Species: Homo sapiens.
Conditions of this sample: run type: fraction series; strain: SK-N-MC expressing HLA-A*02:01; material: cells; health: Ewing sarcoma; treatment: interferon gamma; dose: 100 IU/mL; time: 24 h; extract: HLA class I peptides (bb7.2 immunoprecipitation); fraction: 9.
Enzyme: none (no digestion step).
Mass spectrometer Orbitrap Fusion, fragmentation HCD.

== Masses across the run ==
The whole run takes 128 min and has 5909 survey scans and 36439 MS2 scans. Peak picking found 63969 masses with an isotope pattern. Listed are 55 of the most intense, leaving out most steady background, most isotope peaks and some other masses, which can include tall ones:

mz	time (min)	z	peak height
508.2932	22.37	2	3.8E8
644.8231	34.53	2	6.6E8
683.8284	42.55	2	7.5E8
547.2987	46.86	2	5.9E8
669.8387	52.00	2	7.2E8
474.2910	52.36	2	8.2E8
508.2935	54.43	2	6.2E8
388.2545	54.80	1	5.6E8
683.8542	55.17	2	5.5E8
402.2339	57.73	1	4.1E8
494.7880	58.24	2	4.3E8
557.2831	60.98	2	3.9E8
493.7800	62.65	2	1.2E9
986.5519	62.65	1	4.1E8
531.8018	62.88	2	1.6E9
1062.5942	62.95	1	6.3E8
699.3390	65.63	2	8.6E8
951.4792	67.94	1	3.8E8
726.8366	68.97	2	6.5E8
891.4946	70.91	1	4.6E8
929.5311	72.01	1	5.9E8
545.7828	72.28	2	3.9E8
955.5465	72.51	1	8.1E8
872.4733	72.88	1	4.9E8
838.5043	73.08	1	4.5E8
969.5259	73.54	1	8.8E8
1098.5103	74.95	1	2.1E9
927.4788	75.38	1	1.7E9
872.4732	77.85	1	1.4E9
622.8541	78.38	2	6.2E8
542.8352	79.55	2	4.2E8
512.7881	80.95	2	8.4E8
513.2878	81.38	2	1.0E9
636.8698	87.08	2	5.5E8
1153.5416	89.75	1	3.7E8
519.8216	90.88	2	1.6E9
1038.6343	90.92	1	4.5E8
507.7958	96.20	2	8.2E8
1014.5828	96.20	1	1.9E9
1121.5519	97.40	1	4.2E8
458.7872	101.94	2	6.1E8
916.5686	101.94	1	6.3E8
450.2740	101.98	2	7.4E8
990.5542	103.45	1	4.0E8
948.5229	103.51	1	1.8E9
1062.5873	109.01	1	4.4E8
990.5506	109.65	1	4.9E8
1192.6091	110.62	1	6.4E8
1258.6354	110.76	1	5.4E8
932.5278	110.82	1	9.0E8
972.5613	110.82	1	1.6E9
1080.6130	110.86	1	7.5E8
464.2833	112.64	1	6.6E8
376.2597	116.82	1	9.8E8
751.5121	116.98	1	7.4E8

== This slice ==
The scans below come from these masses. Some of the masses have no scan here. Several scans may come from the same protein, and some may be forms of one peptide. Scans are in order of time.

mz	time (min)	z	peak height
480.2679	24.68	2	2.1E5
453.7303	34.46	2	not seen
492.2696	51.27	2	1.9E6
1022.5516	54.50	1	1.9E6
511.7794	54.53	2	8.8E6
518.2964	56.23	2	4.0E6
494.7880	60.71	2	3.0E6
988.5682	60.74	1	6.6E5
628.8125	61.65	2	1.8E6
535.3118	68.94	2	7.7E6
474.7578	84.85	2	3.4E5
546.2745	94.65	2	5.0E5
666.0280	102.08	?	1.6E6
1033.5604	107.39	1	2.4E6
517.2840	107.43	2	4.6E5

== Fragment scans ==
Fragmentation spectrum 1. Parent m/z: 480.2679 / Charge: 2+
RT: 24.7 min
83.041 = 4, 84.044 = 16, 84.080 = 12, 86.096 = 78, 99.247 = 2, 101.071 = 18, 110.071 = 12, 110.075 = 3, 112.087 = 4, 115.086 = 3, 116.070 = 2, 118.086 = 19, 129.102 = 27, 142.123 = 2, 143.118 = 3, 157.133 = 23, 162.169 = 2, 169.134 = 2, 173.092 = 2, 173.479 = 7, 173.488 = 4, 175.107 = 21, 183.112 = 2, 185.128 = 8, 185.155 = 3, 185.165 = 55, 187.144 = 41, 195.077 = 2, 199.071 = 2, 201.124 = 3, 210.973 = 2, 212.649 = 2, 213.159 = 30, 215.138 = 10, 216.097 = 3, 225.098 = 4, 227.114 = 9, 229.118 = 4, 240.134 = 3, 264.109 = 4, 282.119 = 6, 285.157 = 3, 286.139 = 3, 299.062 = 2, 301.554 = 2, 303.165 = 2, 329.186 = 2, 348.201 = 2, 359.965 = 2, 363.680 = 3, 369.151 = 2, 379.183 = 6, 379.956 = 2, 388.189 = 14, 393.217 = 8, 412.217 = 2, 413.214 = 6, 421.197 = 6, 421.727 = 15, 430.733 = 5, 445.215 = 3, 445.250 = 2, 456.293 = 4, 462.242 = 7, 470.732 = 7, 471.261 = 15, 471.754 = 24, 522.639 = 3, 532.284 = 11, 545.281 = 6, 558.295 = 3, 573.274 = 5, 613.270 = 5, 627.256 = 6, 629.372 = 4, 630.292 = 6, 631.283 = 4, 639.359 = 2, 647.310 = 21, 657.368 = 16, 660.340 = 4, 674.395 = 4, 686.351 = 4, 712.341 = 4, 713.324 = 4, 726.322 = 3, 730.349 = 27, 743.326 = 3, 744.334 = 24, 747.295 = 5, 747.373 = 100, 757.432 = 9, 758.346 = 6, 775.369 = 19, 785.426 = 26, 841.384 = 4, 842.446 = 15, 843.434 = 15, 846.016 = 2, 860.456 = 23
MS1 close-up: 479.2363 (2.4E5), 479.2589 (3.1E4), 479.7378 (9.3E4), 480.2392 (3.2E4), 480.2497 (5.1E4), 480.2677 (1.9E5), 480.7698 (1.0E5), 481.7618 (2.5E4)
Proposed peptides:
#1 VLSRSNQGV	99%
Fragment annotation: 118.086 -> y1 +V, 175.107 -> y2 +G, 303.165 -> y3 +Q, 660.340 -> y6 +RSN, 747.373 -> y7 +S, 860.456 -> y8 +L, 430.733 -> y8 2+, 213.159 -> b2 +VL, 456.293 -> b4 +SR, 657.368 -> b6 +SN, 329.186 -> b6 2+, 785.426 -> b7 +Q, 393.217 -> b7 2+, 842.446 -> b8 +G, 421.727 -> b8 2+, 285.157 -> y3-H2O, 286.139 -> y3-NH3, 730.349 -> y7-NH3, 843.434 -> y8-NH3, 639.359 -> b6-H2O, 413.214 -> b8-NH3 2+, 185.165 -> a2, 629.372 -> a6, 757.432 -> a7, 471.261 -> precursor-H2O 2+, 471.754 -> precursor-NH3 2+, 183.112 -> LS-H2O internal, 201.124 -> LS internal, 445.215 -> SRSN internal, 84.044 -> immonium Q-NH3, 86.096 -> immonium L/I, 101.071 -> immonium Q, 112.087 -> immonium R-NH3
Likely interfering peptide: ALQDSNRGV [z=2] - 185.128 -> b2, 445.250 -> y4, 532.284 -> y5, 647.310 -> y6, 775.369 -> y7

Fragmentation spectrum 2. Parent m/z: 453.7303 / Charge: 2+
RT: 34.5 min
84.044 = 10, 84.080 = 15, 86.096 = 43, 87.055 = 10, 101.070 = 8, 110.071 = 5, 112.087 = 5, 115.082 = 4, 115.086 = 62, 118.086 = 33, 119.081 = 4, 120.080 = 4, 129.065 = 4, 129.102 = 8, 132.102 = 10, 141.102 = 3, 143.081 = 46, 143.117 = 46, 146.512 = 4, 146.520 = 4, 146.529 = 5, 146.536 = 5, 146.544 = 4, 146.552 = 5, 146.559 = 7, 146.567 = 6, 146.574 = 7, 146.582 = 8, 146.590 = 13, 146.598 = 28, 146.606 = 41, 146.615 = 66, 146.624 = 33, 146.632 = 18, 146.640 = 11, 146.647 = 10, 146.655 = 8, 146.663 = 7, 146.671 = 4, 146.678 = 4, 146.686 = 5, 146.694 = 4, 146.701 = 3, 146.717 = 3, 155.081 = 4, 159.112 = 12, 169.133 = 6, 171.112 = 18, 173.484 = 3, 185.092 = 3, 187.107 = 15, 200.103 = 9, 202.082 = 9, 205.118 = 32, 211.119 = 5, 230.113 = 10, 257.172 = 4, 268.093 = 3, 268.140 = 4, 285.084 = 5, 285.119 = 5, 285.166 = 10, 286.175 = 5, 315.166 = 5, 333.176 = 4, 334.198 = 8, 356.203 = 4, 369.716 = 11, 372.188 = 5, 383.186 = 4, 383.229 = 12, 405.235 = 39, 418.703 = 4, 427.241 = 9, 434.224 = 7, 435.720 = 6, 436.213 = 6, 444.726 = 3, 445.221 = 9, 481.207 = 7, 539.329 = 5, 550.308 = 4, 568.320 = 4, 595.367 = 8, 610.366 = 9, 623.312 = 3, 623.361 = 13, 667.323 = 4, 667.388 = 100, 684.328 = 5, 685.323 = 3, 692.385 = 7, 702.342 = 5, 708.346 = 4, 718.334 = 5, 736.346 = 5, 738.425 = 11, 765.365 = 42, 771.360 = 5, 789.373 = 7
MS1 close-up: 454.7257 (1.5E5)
Proposed peptides:
#1 GLNSTTQSV	99%
Fragment annotation: 118.086 -> y1 +V, 205.118 -> y2 +S, 333.176 -> y3 +Q, 434.224 -> y4 +T, 736.346 -> y7 +NST, 171.112 -> b2 +GL, 372.188 -> b4 +NS, 702.342 -> b7 +TTQ, 789.373 -> b8 +S, 187.107 -> y2-H2O, 315.166 -> y3-H2O, 718.334 -> y7-H2O, 684.328 -> b7-H2O, 771.360 -> b8-H2O, 143.117 -> a2, 444.726 -> precursor-H2O 2+, 445.221 -> precursor-NH3 2+, 84.044 -> immonium Q-NH3, 86.096 -> immonium L/I, 87.055 -> immonium N, 101.070 -> immonium Q

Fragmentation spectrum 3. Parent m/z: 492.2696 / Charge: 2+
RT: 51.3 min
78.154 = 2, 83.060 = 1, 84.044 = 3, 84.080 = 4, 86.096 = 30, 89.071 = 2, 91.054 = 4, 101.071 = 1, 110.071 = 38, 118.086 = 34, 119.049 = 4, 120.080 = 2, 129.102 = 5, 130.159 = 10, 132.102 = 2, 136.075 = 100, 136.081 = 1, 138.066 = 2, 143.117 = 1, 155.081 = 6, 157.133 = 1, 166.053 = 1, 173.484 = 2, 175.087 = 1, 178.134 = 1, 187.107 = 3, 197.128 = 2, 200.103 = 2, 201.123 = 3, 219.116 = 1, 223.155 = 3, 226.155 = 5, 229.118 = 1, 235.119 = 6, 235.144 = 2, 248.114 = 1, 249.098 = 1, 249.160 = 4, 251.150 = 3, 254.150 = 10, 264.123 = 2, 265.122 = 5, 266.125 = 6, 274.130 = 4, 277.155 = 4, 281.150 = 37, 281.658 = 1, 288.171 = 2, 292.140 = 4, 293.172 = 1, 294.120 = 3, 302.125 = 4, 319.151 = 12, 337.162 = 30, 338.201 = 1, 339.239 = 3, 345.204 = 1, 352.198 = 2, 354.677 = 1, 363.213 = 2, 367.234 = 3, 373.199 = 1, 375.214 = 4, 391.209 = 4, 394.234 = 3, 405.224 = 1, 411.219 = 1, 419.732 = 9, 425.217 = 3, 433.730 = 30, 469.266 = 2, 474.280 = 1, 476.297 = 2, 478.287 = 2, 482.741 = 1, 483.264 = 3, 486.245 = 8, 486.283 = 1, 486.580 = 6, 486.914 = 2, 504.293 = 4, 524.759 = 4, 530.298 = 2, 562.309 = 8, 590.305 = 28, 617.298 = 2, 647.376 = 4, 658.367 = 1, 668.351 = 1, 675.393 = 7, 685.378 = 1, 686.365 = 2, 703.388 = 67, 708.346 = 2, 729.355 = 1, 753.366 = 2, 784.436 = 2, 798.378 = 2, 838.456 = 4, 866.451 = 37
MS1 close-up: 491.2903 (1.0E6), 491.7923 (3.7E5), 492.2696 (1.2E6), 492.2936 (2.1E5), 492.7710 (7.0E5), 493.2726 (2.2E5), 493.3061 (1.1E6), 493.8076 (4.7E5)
Proposed peptides:
#1 AQHPGVLYV	98%
Fragment annotation: 118.086 -> y1 +V, 281.150 -> y2 +Y, 394.234 -> y3 +L, 647.376 -> y6 +PGV, 784.436 -> y7 +H, 200.103 -> b2 +AQ, 337.162 -> b3 +H, 590.305 -> b6 +PGV, 703.388 -> b7 +L, 352.198 -> b7 2+, 866.451 -> b8 +Y, 433.730 -> b8 2+, 319.151 -> b3-H2O, 685.378 -> b7-H2O, 686.365 -> b7-NH3, 425.217 -> b8-NH3 2+, 562.309 -> a6, 675.393 -> a7, 838.456 -> a8, 483.264 -> precursor-H2O 2+, 155.081 -> PG internal, 235.119 -> HP internal, 249.160 -> LY-CO internal, 254.150 -> PGV internal, 266.125 -> QH internal, 277.155 -> LY internal, 292.140 -> HPG internal, 367.234 -> PGVL internal, 391.209 -> HPGV internal, 530.298 -> PGVLY internal, 84.044 -> immonium Q-NH3, 86.096 -> immonium L/I, 101.071 -> immonium Q, 110.071 -> immonium H, 136.075 -> immonium Y

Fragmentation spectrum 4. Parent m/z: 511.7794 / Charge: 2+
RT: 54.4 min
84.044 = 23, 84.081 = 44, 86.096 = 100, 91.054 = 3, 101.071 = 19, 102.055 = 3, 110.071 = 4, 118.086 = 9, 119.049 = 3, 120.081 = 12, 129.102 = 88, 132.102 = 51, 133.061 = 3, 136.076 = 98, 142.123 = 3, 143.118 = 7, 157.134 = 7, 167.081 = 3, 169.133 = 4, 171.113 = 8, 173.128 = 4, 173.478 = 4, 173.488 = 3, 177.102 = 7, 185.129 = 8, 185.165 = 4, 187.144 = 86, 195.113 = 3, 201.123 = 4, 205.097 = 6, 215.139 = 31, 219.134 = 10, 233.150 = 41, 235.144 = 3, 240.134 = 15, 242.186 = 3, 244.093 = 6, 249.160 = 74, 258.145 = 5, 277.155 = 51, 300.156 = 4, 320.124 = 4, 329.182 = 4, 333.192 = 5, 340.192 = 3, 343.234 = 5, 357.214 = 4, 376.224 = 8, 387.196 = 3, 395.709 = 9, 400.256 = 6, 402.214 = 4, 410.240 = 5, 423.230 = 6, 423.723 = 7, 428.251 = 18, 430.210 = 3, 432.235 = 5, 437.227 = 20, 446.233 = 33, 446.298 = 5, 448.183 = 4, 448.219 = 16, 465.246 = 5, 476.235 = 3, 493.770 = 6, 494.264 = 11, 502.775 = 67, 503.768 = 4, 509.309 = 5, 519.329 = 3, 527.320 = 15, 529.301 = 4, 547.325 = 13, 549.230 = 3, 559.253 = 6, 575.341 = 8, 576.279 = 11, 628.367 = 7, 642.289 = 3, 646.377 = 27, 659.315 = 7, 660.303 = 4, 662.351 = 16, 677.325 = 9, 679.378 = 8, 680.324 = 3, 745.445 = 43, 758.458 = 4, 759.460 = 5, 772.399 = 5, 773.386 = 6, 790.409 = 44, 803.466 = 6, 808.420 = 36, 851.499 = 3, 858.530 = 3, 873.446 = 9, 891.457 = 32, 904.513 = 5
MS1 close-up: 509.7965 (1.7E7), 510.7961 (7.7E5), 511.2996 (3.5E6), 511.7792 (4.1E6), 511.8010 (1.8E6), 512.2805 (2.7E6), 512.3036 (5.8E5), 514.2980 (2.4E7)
Proposed peptides:
#1 TLKGFDQTI	99%
Fragment annotation: 132.102 -> y1 +I, 233.150 -> y2 +T, 476.235 -> y4 +DQ, 680.324 -> y6 +GF, 808.420 -> y7 +K, 215.139 -> b2 +TL, 343.234 -> b3 +K, 400.256 -> b4 +G, 547.325 -> b5 +F, 662.351 -> b6 +D, 790.409 -> b7 +Q, 395.709 -> b7 2+, 891.457 -> b8 +T, 446.233 -> b8 2+, 772.399 -> b7-H2O, 773.386 -> b7-NH3, 387.196 -> b7-NH3 2+, 873.446 -> b8-H2O, 437.227 -> b8-H2O 2+, 187.144 -> a2, 519.329 -> a5, 502.775 -> precursor-H2O 2+, 177.102 -> GF-CO internal, 205.097 -> GF internal, 242.186 -> LK internal, 244.093 -> DQ internal, 320.124 -> GFD internal, 333.192 -> KGF internal, 448.183 -> GFDQ internal, 448.219 -> KGFD internal, 84.044 -> immonium Q-NH3, 84.081 -> immonium K-NH3, 86.096 -> immonium L/I, 101.071 -> immonium Q, 120.081 -> immonium F
Likely interfering peptide: YLVAEKVTV [z=2] - 118.086 -> y1, 219.134 -> y2, 277.155 -> b2, 376.224 -> b3, 446.298 -> y4, 575.341 -> y5, 646.377 -> y6, 745.445 -> y7, 803.466 -> b7, 858.530 -> y8, 904.513 -> b8

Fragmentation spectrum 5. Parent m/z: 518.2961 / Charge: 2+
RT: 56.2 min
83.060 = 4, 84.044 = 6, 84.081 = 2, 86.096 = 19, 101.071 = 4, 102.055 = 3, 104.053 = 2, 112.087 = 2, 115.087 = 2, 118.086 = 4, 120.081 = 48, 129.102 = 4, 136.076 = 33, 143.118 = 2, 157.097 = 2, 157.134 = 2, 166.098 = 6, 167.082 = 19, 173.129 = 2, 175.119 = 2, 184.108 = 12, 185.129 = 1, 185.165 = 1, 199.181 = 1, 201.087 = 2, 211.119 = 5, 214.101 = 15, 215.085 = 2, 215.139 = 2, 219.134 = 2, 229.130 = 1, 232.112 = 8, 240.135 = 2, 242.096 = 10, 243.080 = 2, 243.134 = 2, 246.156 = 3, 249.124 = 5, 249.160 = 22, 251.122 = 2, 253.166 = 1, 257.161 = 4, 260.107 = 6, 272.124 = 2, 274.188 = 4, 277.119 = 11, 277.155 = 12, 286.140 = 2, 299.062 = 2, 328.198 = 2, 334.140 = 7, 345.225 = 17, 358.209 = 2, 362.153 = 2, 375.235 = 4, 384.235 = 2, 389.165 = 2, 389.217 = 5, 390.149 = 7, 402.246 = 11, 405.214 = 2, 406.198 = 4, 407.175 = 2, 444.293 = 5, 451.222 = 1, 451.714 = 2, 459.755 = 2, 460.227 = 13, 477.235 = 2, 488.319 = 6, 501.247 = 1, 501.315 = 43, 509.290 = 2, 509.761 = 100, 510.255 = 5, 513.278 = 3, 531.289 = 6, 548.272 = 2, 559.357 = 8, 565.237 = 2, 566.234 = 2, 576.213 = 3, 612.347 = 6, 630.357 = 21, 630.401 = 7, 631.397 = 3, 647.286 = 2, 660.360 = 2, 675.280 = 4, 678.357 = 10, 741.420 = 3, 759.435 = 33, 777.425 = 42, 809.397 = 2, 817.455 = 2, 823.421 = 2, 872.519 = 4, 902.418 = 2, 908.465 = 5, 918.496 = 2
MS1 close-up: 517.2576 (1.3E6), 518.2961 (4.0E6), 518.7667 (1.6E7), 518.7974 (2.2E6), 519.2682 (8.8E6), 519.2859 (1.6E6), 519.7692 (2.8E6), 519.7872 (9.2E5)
Proposed peptides:
#1 YLEAAIRTV	99%
Fragment annotation: 118.086 -> y1 +V, 219.134 -> y2 +T, 375.235 -> y3 +R, 488.319 -> y4 +I, 559.357 -> y5 +A, 759.435 -> y7 +EA, 872.519 -> y8 +L, 277.155 -> b2 +YL, 406.198 -> b3 +E, 477.235 -> b4 +A, 548.272 -> b5 +A, 817.455 -> b7 +IR, 459.755 -> b8 2+ +T, 358.209 -> y3-NH3, 741.420 -> y7-H2O, 249.160 -> a2, 509.290 -> precursor-H2O 2+, 272.124 -> EAA internal, 84.044 -> immonium E-H2O, 86.096 -> immonium L/I, 102.055 -> immonium E, 112.087 -> immonium R-NH3, 136.076 -> immonium Y

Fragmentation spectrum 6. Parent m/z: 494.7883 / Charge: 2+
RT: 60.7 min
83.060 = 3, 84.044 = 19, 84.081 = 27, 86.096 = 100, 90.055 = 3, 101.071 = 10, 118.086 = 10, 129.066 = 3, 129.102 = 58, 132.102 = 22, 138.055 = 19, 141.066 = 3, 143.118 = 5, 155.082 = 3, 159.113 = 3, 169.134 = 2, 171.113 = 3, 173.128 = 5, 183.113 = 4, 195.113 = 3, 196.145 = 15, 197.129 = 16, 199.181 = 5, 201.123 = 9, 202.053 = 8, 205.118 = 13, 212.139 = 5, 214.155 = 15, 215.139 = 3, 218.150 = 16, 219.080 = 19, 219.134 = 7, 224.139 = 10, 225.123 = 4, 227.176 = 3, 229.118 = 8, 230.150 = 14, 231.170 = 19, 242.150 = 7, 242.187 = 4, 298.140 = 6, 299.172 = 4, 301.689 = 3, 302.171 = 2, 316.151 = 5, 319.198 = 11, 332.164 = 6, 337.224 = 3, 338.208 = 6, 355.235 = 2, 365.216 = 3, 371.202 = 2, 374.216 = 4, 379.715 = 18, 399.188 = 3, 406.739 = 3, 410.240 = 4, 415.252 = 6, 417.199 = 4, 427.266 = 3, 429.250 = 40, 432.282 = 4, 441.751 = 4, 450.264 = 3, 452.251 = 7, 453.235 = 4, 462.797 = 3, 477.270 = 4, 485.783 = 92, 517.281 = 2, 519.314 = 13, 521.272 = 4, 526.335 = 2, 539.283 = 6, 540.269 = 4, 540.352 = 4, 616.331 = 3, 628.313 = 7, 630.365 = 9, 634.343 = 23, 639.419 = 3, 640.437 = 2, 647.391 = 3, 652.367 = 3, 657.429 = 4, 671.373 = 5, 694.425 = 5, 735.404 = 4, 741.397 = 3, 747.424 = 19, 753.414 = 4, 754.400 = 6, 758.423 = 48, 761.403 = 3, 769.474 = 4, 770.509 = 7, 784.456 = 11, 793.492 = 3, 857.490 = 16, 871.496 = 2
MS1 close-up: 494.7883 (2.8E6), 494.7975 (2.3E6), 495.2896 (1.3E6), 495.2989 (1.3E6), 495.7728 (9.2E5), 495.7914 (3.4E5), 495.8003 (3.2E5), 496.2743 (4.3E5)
Proposed peptides:
#1 QLLDSLTKA	99%
Fragment annotation: 90.055 -> y1 +A, 218.150 -> y2 +K, 319.198 -> y3 +T, 432.282 -> y4 +L, 519.314 -> y5 +S, 634.343 -> y6 +D, 747.424 -> y7 +L, 374.216 -> y7 2+, 242.150 -> b2 +QL, 355.235 -> b3 +L, 450.264 -> b8 2+, 201.123 -> y2-NH3, 302.171 -> y3-NH3, 415.252 -> y4-NH3, 616.331 -> y6-H2O, 224.139 -> b2-H2O, 225.123 -> b2-NH3, 337.224 -> b3-H2O, 338.208 -> b3-NH3, 452.251 -> b4-H2O, 453.235 -> b4-NH3, 539.283 -> b5-H2O, 540.269 -> b5-NH3, 652.367 -> b6-H2O, 753.414 -> b7-H2O, 754.400 -> b7-NH3, 441.751 -> b8-NH3 2+, 101.071 -> a1, 214.155 -> a2, 485.783 -> precursor-H2O 2+, 197.129 -> LT-H2O internal, 199.181 -> LL-CO internal, 212.139 -> TK-H2O internal, 215.139 -> LT internal, 227.176 -> LL internal, 229.118 -> LD internal, 230.150 -> TK internal, 298.140 -> LDS-H2O internal, 316.151 -> LDS internal, 417.199 -> DSLT internal, 84.044 -> immonium Q-NH3, 84.081 -> immonium K-NH3, 86.096 -> immonium L/I

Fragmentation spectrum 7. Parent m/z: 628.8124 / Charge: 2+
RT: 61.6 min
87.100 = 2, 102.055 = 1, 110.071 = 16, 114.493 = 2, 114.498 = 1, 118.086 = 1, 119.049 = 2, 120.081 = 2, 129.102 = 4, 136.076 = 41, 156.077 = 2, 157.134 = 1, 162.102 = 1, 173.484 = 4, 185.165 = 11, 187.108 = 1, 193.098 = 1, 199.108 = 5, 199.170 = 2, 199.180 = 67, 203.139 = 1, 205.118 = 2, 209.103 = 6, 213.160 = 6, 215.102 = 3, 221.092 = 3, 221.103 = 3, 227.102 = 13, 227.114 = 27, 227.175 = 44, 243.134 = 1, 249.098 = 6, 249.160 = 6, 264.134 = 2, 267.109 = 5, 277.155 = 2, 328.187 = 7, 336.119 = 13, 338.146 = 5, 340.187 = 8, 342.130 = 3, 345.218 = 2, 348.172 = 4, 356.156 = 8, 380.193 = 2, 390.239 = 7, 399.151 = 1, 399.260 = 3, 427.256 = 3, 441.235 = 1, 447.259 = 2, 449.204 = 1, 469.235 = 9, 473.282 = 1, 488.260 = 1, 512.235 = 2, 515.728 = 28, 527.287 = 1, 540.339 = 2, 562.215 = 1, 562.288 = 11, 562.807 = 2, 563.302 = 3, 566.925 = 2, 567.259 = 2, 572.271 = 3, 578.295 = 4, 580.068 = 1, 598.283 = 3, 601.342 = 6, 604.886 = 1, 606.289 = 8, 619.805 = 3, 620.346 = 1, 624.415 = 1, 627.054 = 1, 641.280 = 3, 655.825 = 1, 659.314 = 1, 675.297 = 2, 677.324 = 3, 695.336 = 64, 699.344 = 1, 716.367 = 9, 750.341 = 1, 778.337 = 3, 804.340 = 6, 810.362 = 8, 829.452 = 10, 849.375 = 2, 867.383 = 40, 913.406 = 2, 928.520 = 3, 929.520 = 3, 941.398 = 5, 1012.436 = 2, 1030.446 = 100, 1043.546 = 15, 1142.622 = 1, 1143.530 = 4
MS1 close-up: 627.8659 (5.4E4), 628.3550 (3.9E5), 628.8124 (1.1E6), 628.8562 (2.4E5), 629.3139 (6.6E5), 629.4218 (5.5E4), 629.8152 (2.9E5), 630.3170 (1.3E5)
Proposed peptides:
#1 LLYGDPELEHA	99%
Fragment annotation: 227.114 -> y2 +HA, 356.156 -> y3 +E, 469.235 -> y4 +L, 598.283 -> y5 +E, 695.336 -> y6 +P, 348.172 -> y6 2+, 810.362 -> y7 +D, 867.383 -> y8 +G, 1030.446 -> y9 +Y, 515.728 -> y9 2+, 1143.530 -> y10 +L, 572.271 -> y10 2+, 227.175 -> b2 +LL, 390.239 -> b3 +Y, 447.259 -> b4 +G, 562.288 -> b5 +D, 209.103 -> y2-H2O, 338.146 -> y3-H2O, 677.324 -> y6-H2O, 849.375 -> y8-H2O, 1012.436 -> y9-H2O, 199.180 -> a2, 619.805 -> precursor-H2O 2+, 193.098 -> YG-CO internal, 199.108 -> PE-CO internal, 221.092 -> YG internal, 227.102 -> PE internal, 243.134 -> EL internal, 249.098 -> EH-H2O internal, 249.160 -> LY-CO internal, 267.109 -> EH internal, 277.155 -> LY internal, 336.119 -> YGD internal, 340.187 -> PEL internal, 342.130 -> DPE internal, 380.193 -> LEH internal, 399.151 -> GDPE internal, 449.204 -> LYGD internal, 606.289 -> PELEH internal, 102.055 -> immonium E, 110.071 -> immonium H, 136.076 -> immonium Y
Likely interfering peptide: IVDVIDQNRAL [z=2] - 203.139 -> y2, 213.160 -> b2, 328.187 -> b3, 427.256 -> b4, 473.282 -> y4, 540.339 -> b5, 601.342 -> y5, 716.367 -> y6, 829.452 -> y7, 928.520 -> y8, 1043.546 -> y9, 1142.622 -> y10

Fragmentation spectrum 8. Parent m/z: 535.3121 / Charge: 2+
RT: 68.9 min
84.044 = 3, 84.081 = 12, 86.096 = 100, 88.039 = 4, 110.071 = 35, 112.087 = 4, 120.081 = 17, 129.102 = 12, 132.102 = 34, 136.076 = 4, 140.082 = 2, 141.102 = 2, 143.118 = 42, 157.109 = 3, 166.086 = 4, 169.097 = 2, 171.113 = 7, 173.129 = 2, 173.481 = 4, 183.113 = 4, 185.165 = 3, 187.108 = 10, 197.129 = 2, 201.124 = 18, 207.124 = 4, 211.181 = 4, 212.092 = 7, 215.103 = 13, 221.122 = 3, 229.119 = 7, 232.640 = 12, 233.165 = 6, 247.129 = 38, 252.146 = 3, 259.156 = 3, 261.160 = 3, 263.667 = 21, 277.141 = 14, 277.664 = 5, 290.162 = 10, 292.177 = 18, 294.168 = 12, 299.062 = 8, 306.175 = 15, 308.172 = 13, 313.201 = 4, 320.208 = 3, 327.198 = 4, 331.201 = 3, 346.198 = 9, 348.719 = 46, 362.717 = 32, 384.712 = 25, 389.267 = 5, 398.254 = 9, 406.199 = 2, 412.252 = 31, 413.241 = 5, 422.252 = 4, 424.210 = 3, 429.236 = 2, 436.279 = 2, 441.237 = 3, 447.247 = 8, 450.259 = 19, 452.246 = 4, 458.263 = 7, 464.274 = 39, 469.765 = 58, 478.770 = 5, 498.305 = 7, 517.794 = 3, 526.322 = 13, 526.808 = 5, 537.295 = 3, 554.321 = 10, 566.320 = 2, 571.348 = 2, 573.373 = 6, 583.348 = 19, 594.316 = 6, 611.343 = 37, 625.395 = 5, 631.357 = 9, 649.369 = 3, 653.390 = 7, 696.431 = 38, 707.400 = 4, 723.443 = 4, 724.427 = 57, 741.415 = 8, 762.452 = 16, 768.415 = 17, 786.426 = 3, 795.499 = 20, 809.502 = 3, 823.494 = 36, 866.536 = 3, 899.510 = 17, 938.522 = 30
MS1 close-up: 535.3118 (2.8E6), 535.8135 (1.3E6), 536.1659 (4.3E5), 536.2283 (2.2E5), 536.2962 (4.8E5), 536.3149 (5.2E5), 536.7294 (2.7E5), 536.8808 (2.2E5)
Proposed peptides:
#1 GLHRFIVDL	99%
Fragment annotation: 132.102 -> y1 +L, 247.129 -> y2 +D, 346.198 -> y3 +V, 762.452 -> y6 +RFI, 899.510 -> y7 +H, 450.259 -> y7 2+, 171.113 -> b2 +GL, 308.172 -> b3 +H, 464.274 -> b4 +R, 232.640 -> b4 2+, 611.343 -> b5 +F, 306.175 -> b5 2+, 724.427 -> b6 +I, 362.717 -> b6 2+, 823.494 -> b7 +V, 412.252 -> b7 2+, 938.522 -> b8 +D, 469.765 -> b8 2+, 229.119 -> y2-H2O, 290.162 -> b3-H2O, 447.247 -> b4-NH3, 594.316 -> b5-NH3, 707.400 -> b6-NH3, 143.118 -> a2, 436.279 -> a4, 583.348 -> a5, 696.431 -> a6, 795.499 -> a7, 187.108 -> VD-CO internal, 215.103 -> VD internal, 233.165 -> FI-CO internal, 261.160 -> FI internal, 294.168 -> HR internal, 441.237 -> HRF internal, 554.321 -> LHRF internal, 86.096 -> immonium L/I, 88.039 -> immonium D, 110.071 -> immonium H, 112.087 -> immonium R-NH3, 120.081 -> immonium F

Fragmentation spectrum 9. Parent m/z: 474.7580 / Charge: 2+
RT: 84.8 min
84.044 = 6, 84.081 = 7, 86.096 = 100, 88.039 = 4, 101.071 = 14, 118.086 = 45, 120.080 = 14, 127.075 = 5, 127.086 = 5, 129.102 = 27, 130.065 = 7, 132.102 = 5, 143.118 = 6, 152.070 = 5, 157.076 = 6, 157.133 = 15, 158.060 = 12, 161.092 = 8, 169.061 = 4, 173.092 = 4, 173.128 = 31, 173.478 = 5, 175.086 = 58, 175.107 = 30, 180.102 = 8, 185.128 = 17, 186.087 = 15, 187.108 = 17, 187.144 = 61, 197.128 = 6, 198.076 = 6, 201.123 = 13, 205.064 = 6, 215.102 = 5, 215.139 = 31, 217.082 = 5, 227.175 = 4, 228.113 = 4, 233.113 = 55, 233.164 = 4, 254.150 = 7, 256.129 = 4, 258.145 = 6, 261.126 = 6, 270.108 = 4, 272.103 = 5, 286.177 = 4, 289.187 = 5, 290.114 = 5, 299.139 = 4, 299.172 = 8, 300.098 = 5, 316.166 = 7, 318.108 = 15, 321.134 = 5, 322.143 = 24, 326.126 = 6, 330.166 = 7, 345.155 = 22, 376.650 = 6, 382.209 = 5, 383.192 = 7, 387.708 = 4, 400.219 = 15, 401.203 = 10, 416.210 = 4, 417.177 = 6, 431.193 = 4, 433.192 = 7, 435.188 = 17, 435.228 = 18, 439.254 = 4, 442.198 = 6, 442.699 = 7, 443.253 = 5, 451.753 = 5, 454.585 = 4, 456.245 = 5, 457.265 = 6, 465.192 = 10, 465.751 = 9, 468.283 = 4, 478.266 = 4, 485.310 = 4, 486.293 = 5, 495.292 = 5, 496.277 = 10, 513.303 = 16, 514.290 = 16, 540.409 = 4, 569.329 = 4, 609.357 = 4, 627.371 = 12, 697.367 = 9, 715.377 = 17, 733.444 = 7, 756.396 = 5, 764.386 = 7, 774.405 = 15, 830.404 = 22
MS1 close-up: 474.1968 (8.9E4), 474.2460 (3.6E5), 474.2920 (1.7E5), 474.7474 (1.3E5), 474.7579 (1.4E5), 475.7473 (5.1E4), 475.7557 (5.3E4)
Proposed peptides:
#1 LATDILM(+15.99)GV	99%
Fragment annotation: 118.086 -> y1 +V, 175.107 -> y2 +G, 322.143 -> y3 +M(+15.99), 435.228 -> y4 +L, 764.386 -> y7 +TDI, 185.128 -> b2 +LA, 286.177 -> b3 +T, 401.203 -> b4 +D, 514.290 -> b5 +I, 627.371 -> b6 +L, 774.405 -> b7 +M(+15.99), 258.145 -> y3-CH4SO, 383.192 -> b4-H2O, 496.277 -> b5-H2O, 609.357 -> b6-H2O, 756.396 -> b7-H2O, 157.133 -> a2, 486.293 -> a5, 465.751 -> precursor-H2O 2+, 330.166 -> TDI internal, 443.253 -> TDIL internal, 86.096 -> immonium L/I, 88.039 -> immonium D

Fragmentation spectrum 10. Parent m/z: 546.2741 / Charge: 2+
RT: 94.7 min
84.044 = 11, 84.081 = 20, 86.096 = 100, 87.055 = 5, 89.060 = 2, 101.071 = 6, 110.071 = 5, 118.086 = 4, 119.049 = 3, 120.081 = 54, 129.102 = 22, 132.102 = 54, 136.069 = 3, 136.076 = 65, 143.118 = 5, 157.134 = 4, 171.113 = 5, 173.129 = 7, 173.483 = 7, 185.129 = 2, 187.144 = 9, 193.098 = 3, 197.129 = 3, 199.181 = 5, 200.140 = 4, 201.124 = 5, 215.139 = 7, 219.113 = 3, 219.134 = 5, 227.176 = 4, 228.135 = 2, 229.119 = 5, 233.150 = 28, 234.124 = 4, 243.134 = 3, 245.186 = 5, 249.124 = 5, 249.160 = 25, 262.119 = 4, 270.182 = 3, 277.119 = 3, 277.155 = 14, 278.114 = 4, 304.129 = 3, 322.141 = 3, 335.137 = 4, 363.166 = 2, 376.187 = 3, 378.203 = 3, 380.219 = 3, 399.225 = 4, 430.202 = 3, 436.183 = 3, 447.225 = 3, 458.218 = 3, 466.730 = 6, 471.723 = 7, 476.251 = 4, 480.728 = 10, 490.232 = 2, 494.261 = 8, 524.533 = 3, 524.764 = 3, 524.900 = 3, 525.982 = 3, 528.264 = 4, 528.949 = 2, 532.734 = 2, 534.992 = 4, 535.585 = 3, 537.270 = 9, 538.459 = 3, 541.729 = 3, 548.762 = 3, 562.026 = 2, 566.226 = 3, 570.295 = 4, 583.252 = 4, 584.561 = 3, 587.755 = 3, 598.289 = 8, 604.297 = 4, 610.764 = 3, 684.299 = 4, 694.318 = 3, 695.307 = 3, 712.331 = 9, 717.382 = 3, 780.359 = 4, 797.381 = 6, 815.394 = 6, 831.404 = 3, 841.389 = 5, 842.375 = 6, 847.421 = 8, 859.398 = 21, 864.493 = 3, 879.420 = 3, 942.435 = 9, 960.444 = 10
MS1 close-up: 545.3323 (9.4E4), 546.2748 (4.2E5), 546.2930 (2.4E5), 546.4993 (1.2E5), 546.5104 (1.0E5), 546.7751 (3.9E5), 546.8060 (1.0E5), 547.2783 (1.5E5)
Proposed peptides:
#1 YLTGYNFTL	99%
Fragment annotation: 132.102 -> y1 +L, 233.150 -> y2 +T, 380.219 -> y3 +F, 494.261 -> y4 +N, 815.394 -> y7 +TGY, 277.155 -> b2 +YL, 378.203 -> b3 +T, 598.289 -> b5 +GY, 712.331 -> b6 +N, 859.398 -> b7 +F, 960.444 -> b8 +T, 215.139 -> y2-H2O, 476.251 -> y4-H2O, 797.381 -> y7-H2O, 694.318 -> b6-H2O, 695.307 -> b6-NH3, 841.389 -> b7-H2O, 842.375 -> b7-NH3, 942.435 -> b8-H2O, 249.160 -> a2, 570.295 -> a5, 831.404 -> a7, 537.270 -> precursor-H2O 2+, 234.124 -> NF-CO internal, 249.124 -> FT internal, 262.119 -> NF internal, 278.114 -> YN internal, 304.129 -> TGY-H2O internal, 322.141 -> TGY internal, 335.137 -> GYN internal, 363.166 -> NFT internal, 436.183 -> TGYN internal, 86.096 -> immonium L/I, 87.055 -> immonium N, 120.081 -> immonium F, 136.076 -> immonium Y

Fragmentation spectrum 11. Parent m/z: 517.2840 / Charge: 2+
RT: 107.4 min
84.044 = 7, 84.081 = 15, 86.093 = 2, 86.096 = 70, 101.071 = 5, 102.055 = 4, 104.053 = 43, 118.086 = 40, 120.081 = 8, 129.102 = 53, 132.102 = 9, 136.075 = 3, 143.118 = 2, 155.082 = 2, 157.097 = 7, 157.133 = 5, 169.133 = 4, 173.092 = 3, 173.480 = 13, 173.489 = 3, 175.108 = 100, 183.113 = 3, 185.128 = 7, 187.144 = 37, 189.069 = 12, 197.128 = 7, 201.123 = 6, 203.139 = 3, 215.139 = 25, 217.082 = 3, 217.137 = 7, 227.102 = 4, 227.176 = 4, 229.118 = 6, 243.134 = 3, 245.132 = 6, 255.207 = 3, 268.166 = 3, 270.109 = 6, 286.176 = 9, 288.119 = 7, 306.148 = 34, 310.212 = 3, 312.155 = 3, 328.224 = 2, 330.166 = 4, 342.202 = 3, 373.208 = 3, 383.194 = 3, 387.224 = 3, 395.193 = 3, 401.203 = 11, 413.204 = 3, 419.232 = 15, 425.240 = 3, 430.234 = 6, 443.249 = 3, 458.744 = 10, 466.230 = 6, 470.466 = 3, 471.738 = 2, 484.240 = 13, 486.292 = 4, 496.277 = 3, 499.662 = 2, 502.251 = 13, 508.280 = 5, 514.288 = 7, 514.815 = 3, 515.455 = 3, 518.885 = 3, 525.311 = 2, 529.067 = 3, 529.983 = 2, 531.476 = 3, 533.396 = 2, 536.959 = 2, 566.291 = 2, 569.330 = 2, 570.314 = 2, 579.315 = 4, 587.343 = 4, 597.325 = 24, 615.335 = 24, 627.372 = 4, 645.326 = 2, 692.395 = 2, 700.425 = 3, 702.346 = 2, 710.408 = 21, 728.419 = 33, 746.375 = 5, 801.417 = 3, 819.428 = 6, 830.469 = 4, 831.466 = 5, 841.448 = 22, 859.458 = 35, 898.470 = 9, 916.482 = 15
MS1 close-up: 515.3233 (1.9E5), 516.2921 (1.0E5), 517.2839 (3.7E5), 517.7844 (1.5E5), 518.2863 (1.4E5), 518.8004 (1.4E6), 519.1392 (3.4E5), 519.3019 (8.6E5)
Against scan 9, the neutral mass is about 85.05 Da heavier. Recurring here: scan 9's y1 and y2. Moved by the same mass: scan 9's b7 to 859.458 (b8 here).
Proposed peptides:
#1 TLATDILMGV	99%
Fragment annotation: 118.086 -> y1 +V, 175.108 -> y2 +G, 306.148 -> y3 +M, 419.232 -> y4 +L, 819.428 -> y8, 215.139 -> b2 +TL, 286.176 -> b3 +A, 387.224 -> b4 +T, 502.251 -> b5 +D, 615.335 -> b6 +I, 728.419 -> b7 +L, 859.458 -> b8 +M, 916.482 -> b9 +G, 157.097 -> y2-H2O, 801.417 -> y8-H2O, 197.128 -> b2-H2O, 268.166 -> b3-H2O, 484.240 -> b5-H2O, 597.325 -> b6-H2O, 710.408 -> b7-H2O, 841.448 -> b8-H2O, 898.470 -> b9-H2O, 187.144 -> a2, 587.343 -> a6, 700.425 -> a7, 831.466 -> a8, 508.280 -> precursor-H2O 2+, 155.082 -> AT-H2O internal, 157.133 -> LA-CO internal, 173.092 -> AT internal, 185.128 -> LA internal, 189.069 -> MG internal, 201.123 -> DI-CO internal, 217.082 -> TD internal, 217.137 -> LM-CO internal, 227.176 -> IL internal, 229.118 -> DI internal, 245.132 -> LM internal, 270.109 -> ATD-H2O internal, 288.119 -> ATD internal, 312.155 -> TDI-H2O internal, 330.166 -> TDI internal, 342.202 -> DIL internal, 401.203 -> LATD internal, 443.249 -> TDIL internal, 86.096 -> immonium L/I, 104.053 -> immonium M

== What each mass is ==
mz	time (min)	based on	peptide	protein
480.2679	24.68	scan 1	VLSRSNQGV	EMILIN1
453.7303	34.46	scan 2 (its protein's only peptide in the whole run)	GLNSTTQSV	RC3H1 (rests on one peptide)
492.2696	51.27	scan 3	AQHPGVLYV	JMJD7
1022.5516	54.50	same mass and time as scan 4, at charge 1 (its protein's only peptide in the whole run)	TLKGFDQTI	LSM8 (rests on one peptide)
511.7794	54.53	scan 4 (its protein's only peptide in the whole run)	TLKGFDQTI	LSM8 (rests on one peptide)
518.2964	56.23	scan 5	YLEAAIRTV	DHX15
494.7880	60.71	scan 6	QLLDSLTKA	JMJD7
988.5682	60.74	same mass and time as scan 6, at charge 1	QLLDSLTKA	JMJD7
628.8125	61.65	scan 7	LLYGDPELEHA	EMILIN1
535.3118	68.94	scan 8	GLHRFIVDL	EEF1E1
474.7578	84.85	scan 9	LATDILM(+15.99)GV	DHX15
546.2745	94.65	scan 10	YLTGYNFTL	EEF1E1
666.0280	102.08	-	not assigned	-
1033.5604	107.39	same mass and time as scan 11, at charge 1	TLATDILMGV	DHX15
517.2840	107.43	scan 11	TLATDILMGV	DHX15

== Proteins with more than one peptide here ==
- Scans 1 and 7: 2 peptides of EMILIN-1 (EMILIN1, Q9Y6C2). These scans cover residues 932-940 and 1006-1016 of its 1016 residues.
- Scans 3 and 6: 2 peptides of Bifunctional peptidase and (3S)-lysyl hydroxylase JMJD7 (JMJD7, P0C870). These scans cover residues 120-128 and 304-312 of its 316 residues.
- Scans 5, 9 and 11: 3 peptides of ATP-dependent RNA helicase DHX15 (DHX15, O43143). These scans cover residues 266-275 and 331-339 of its 795 residues.
- Scans 8 and 10: 2 peptides of Eukaryotic translation elongation factor 1 epsilon-1 (EEF1E1, O43324). These scans cover residues 107-115 and 123-131 of its 174 residues.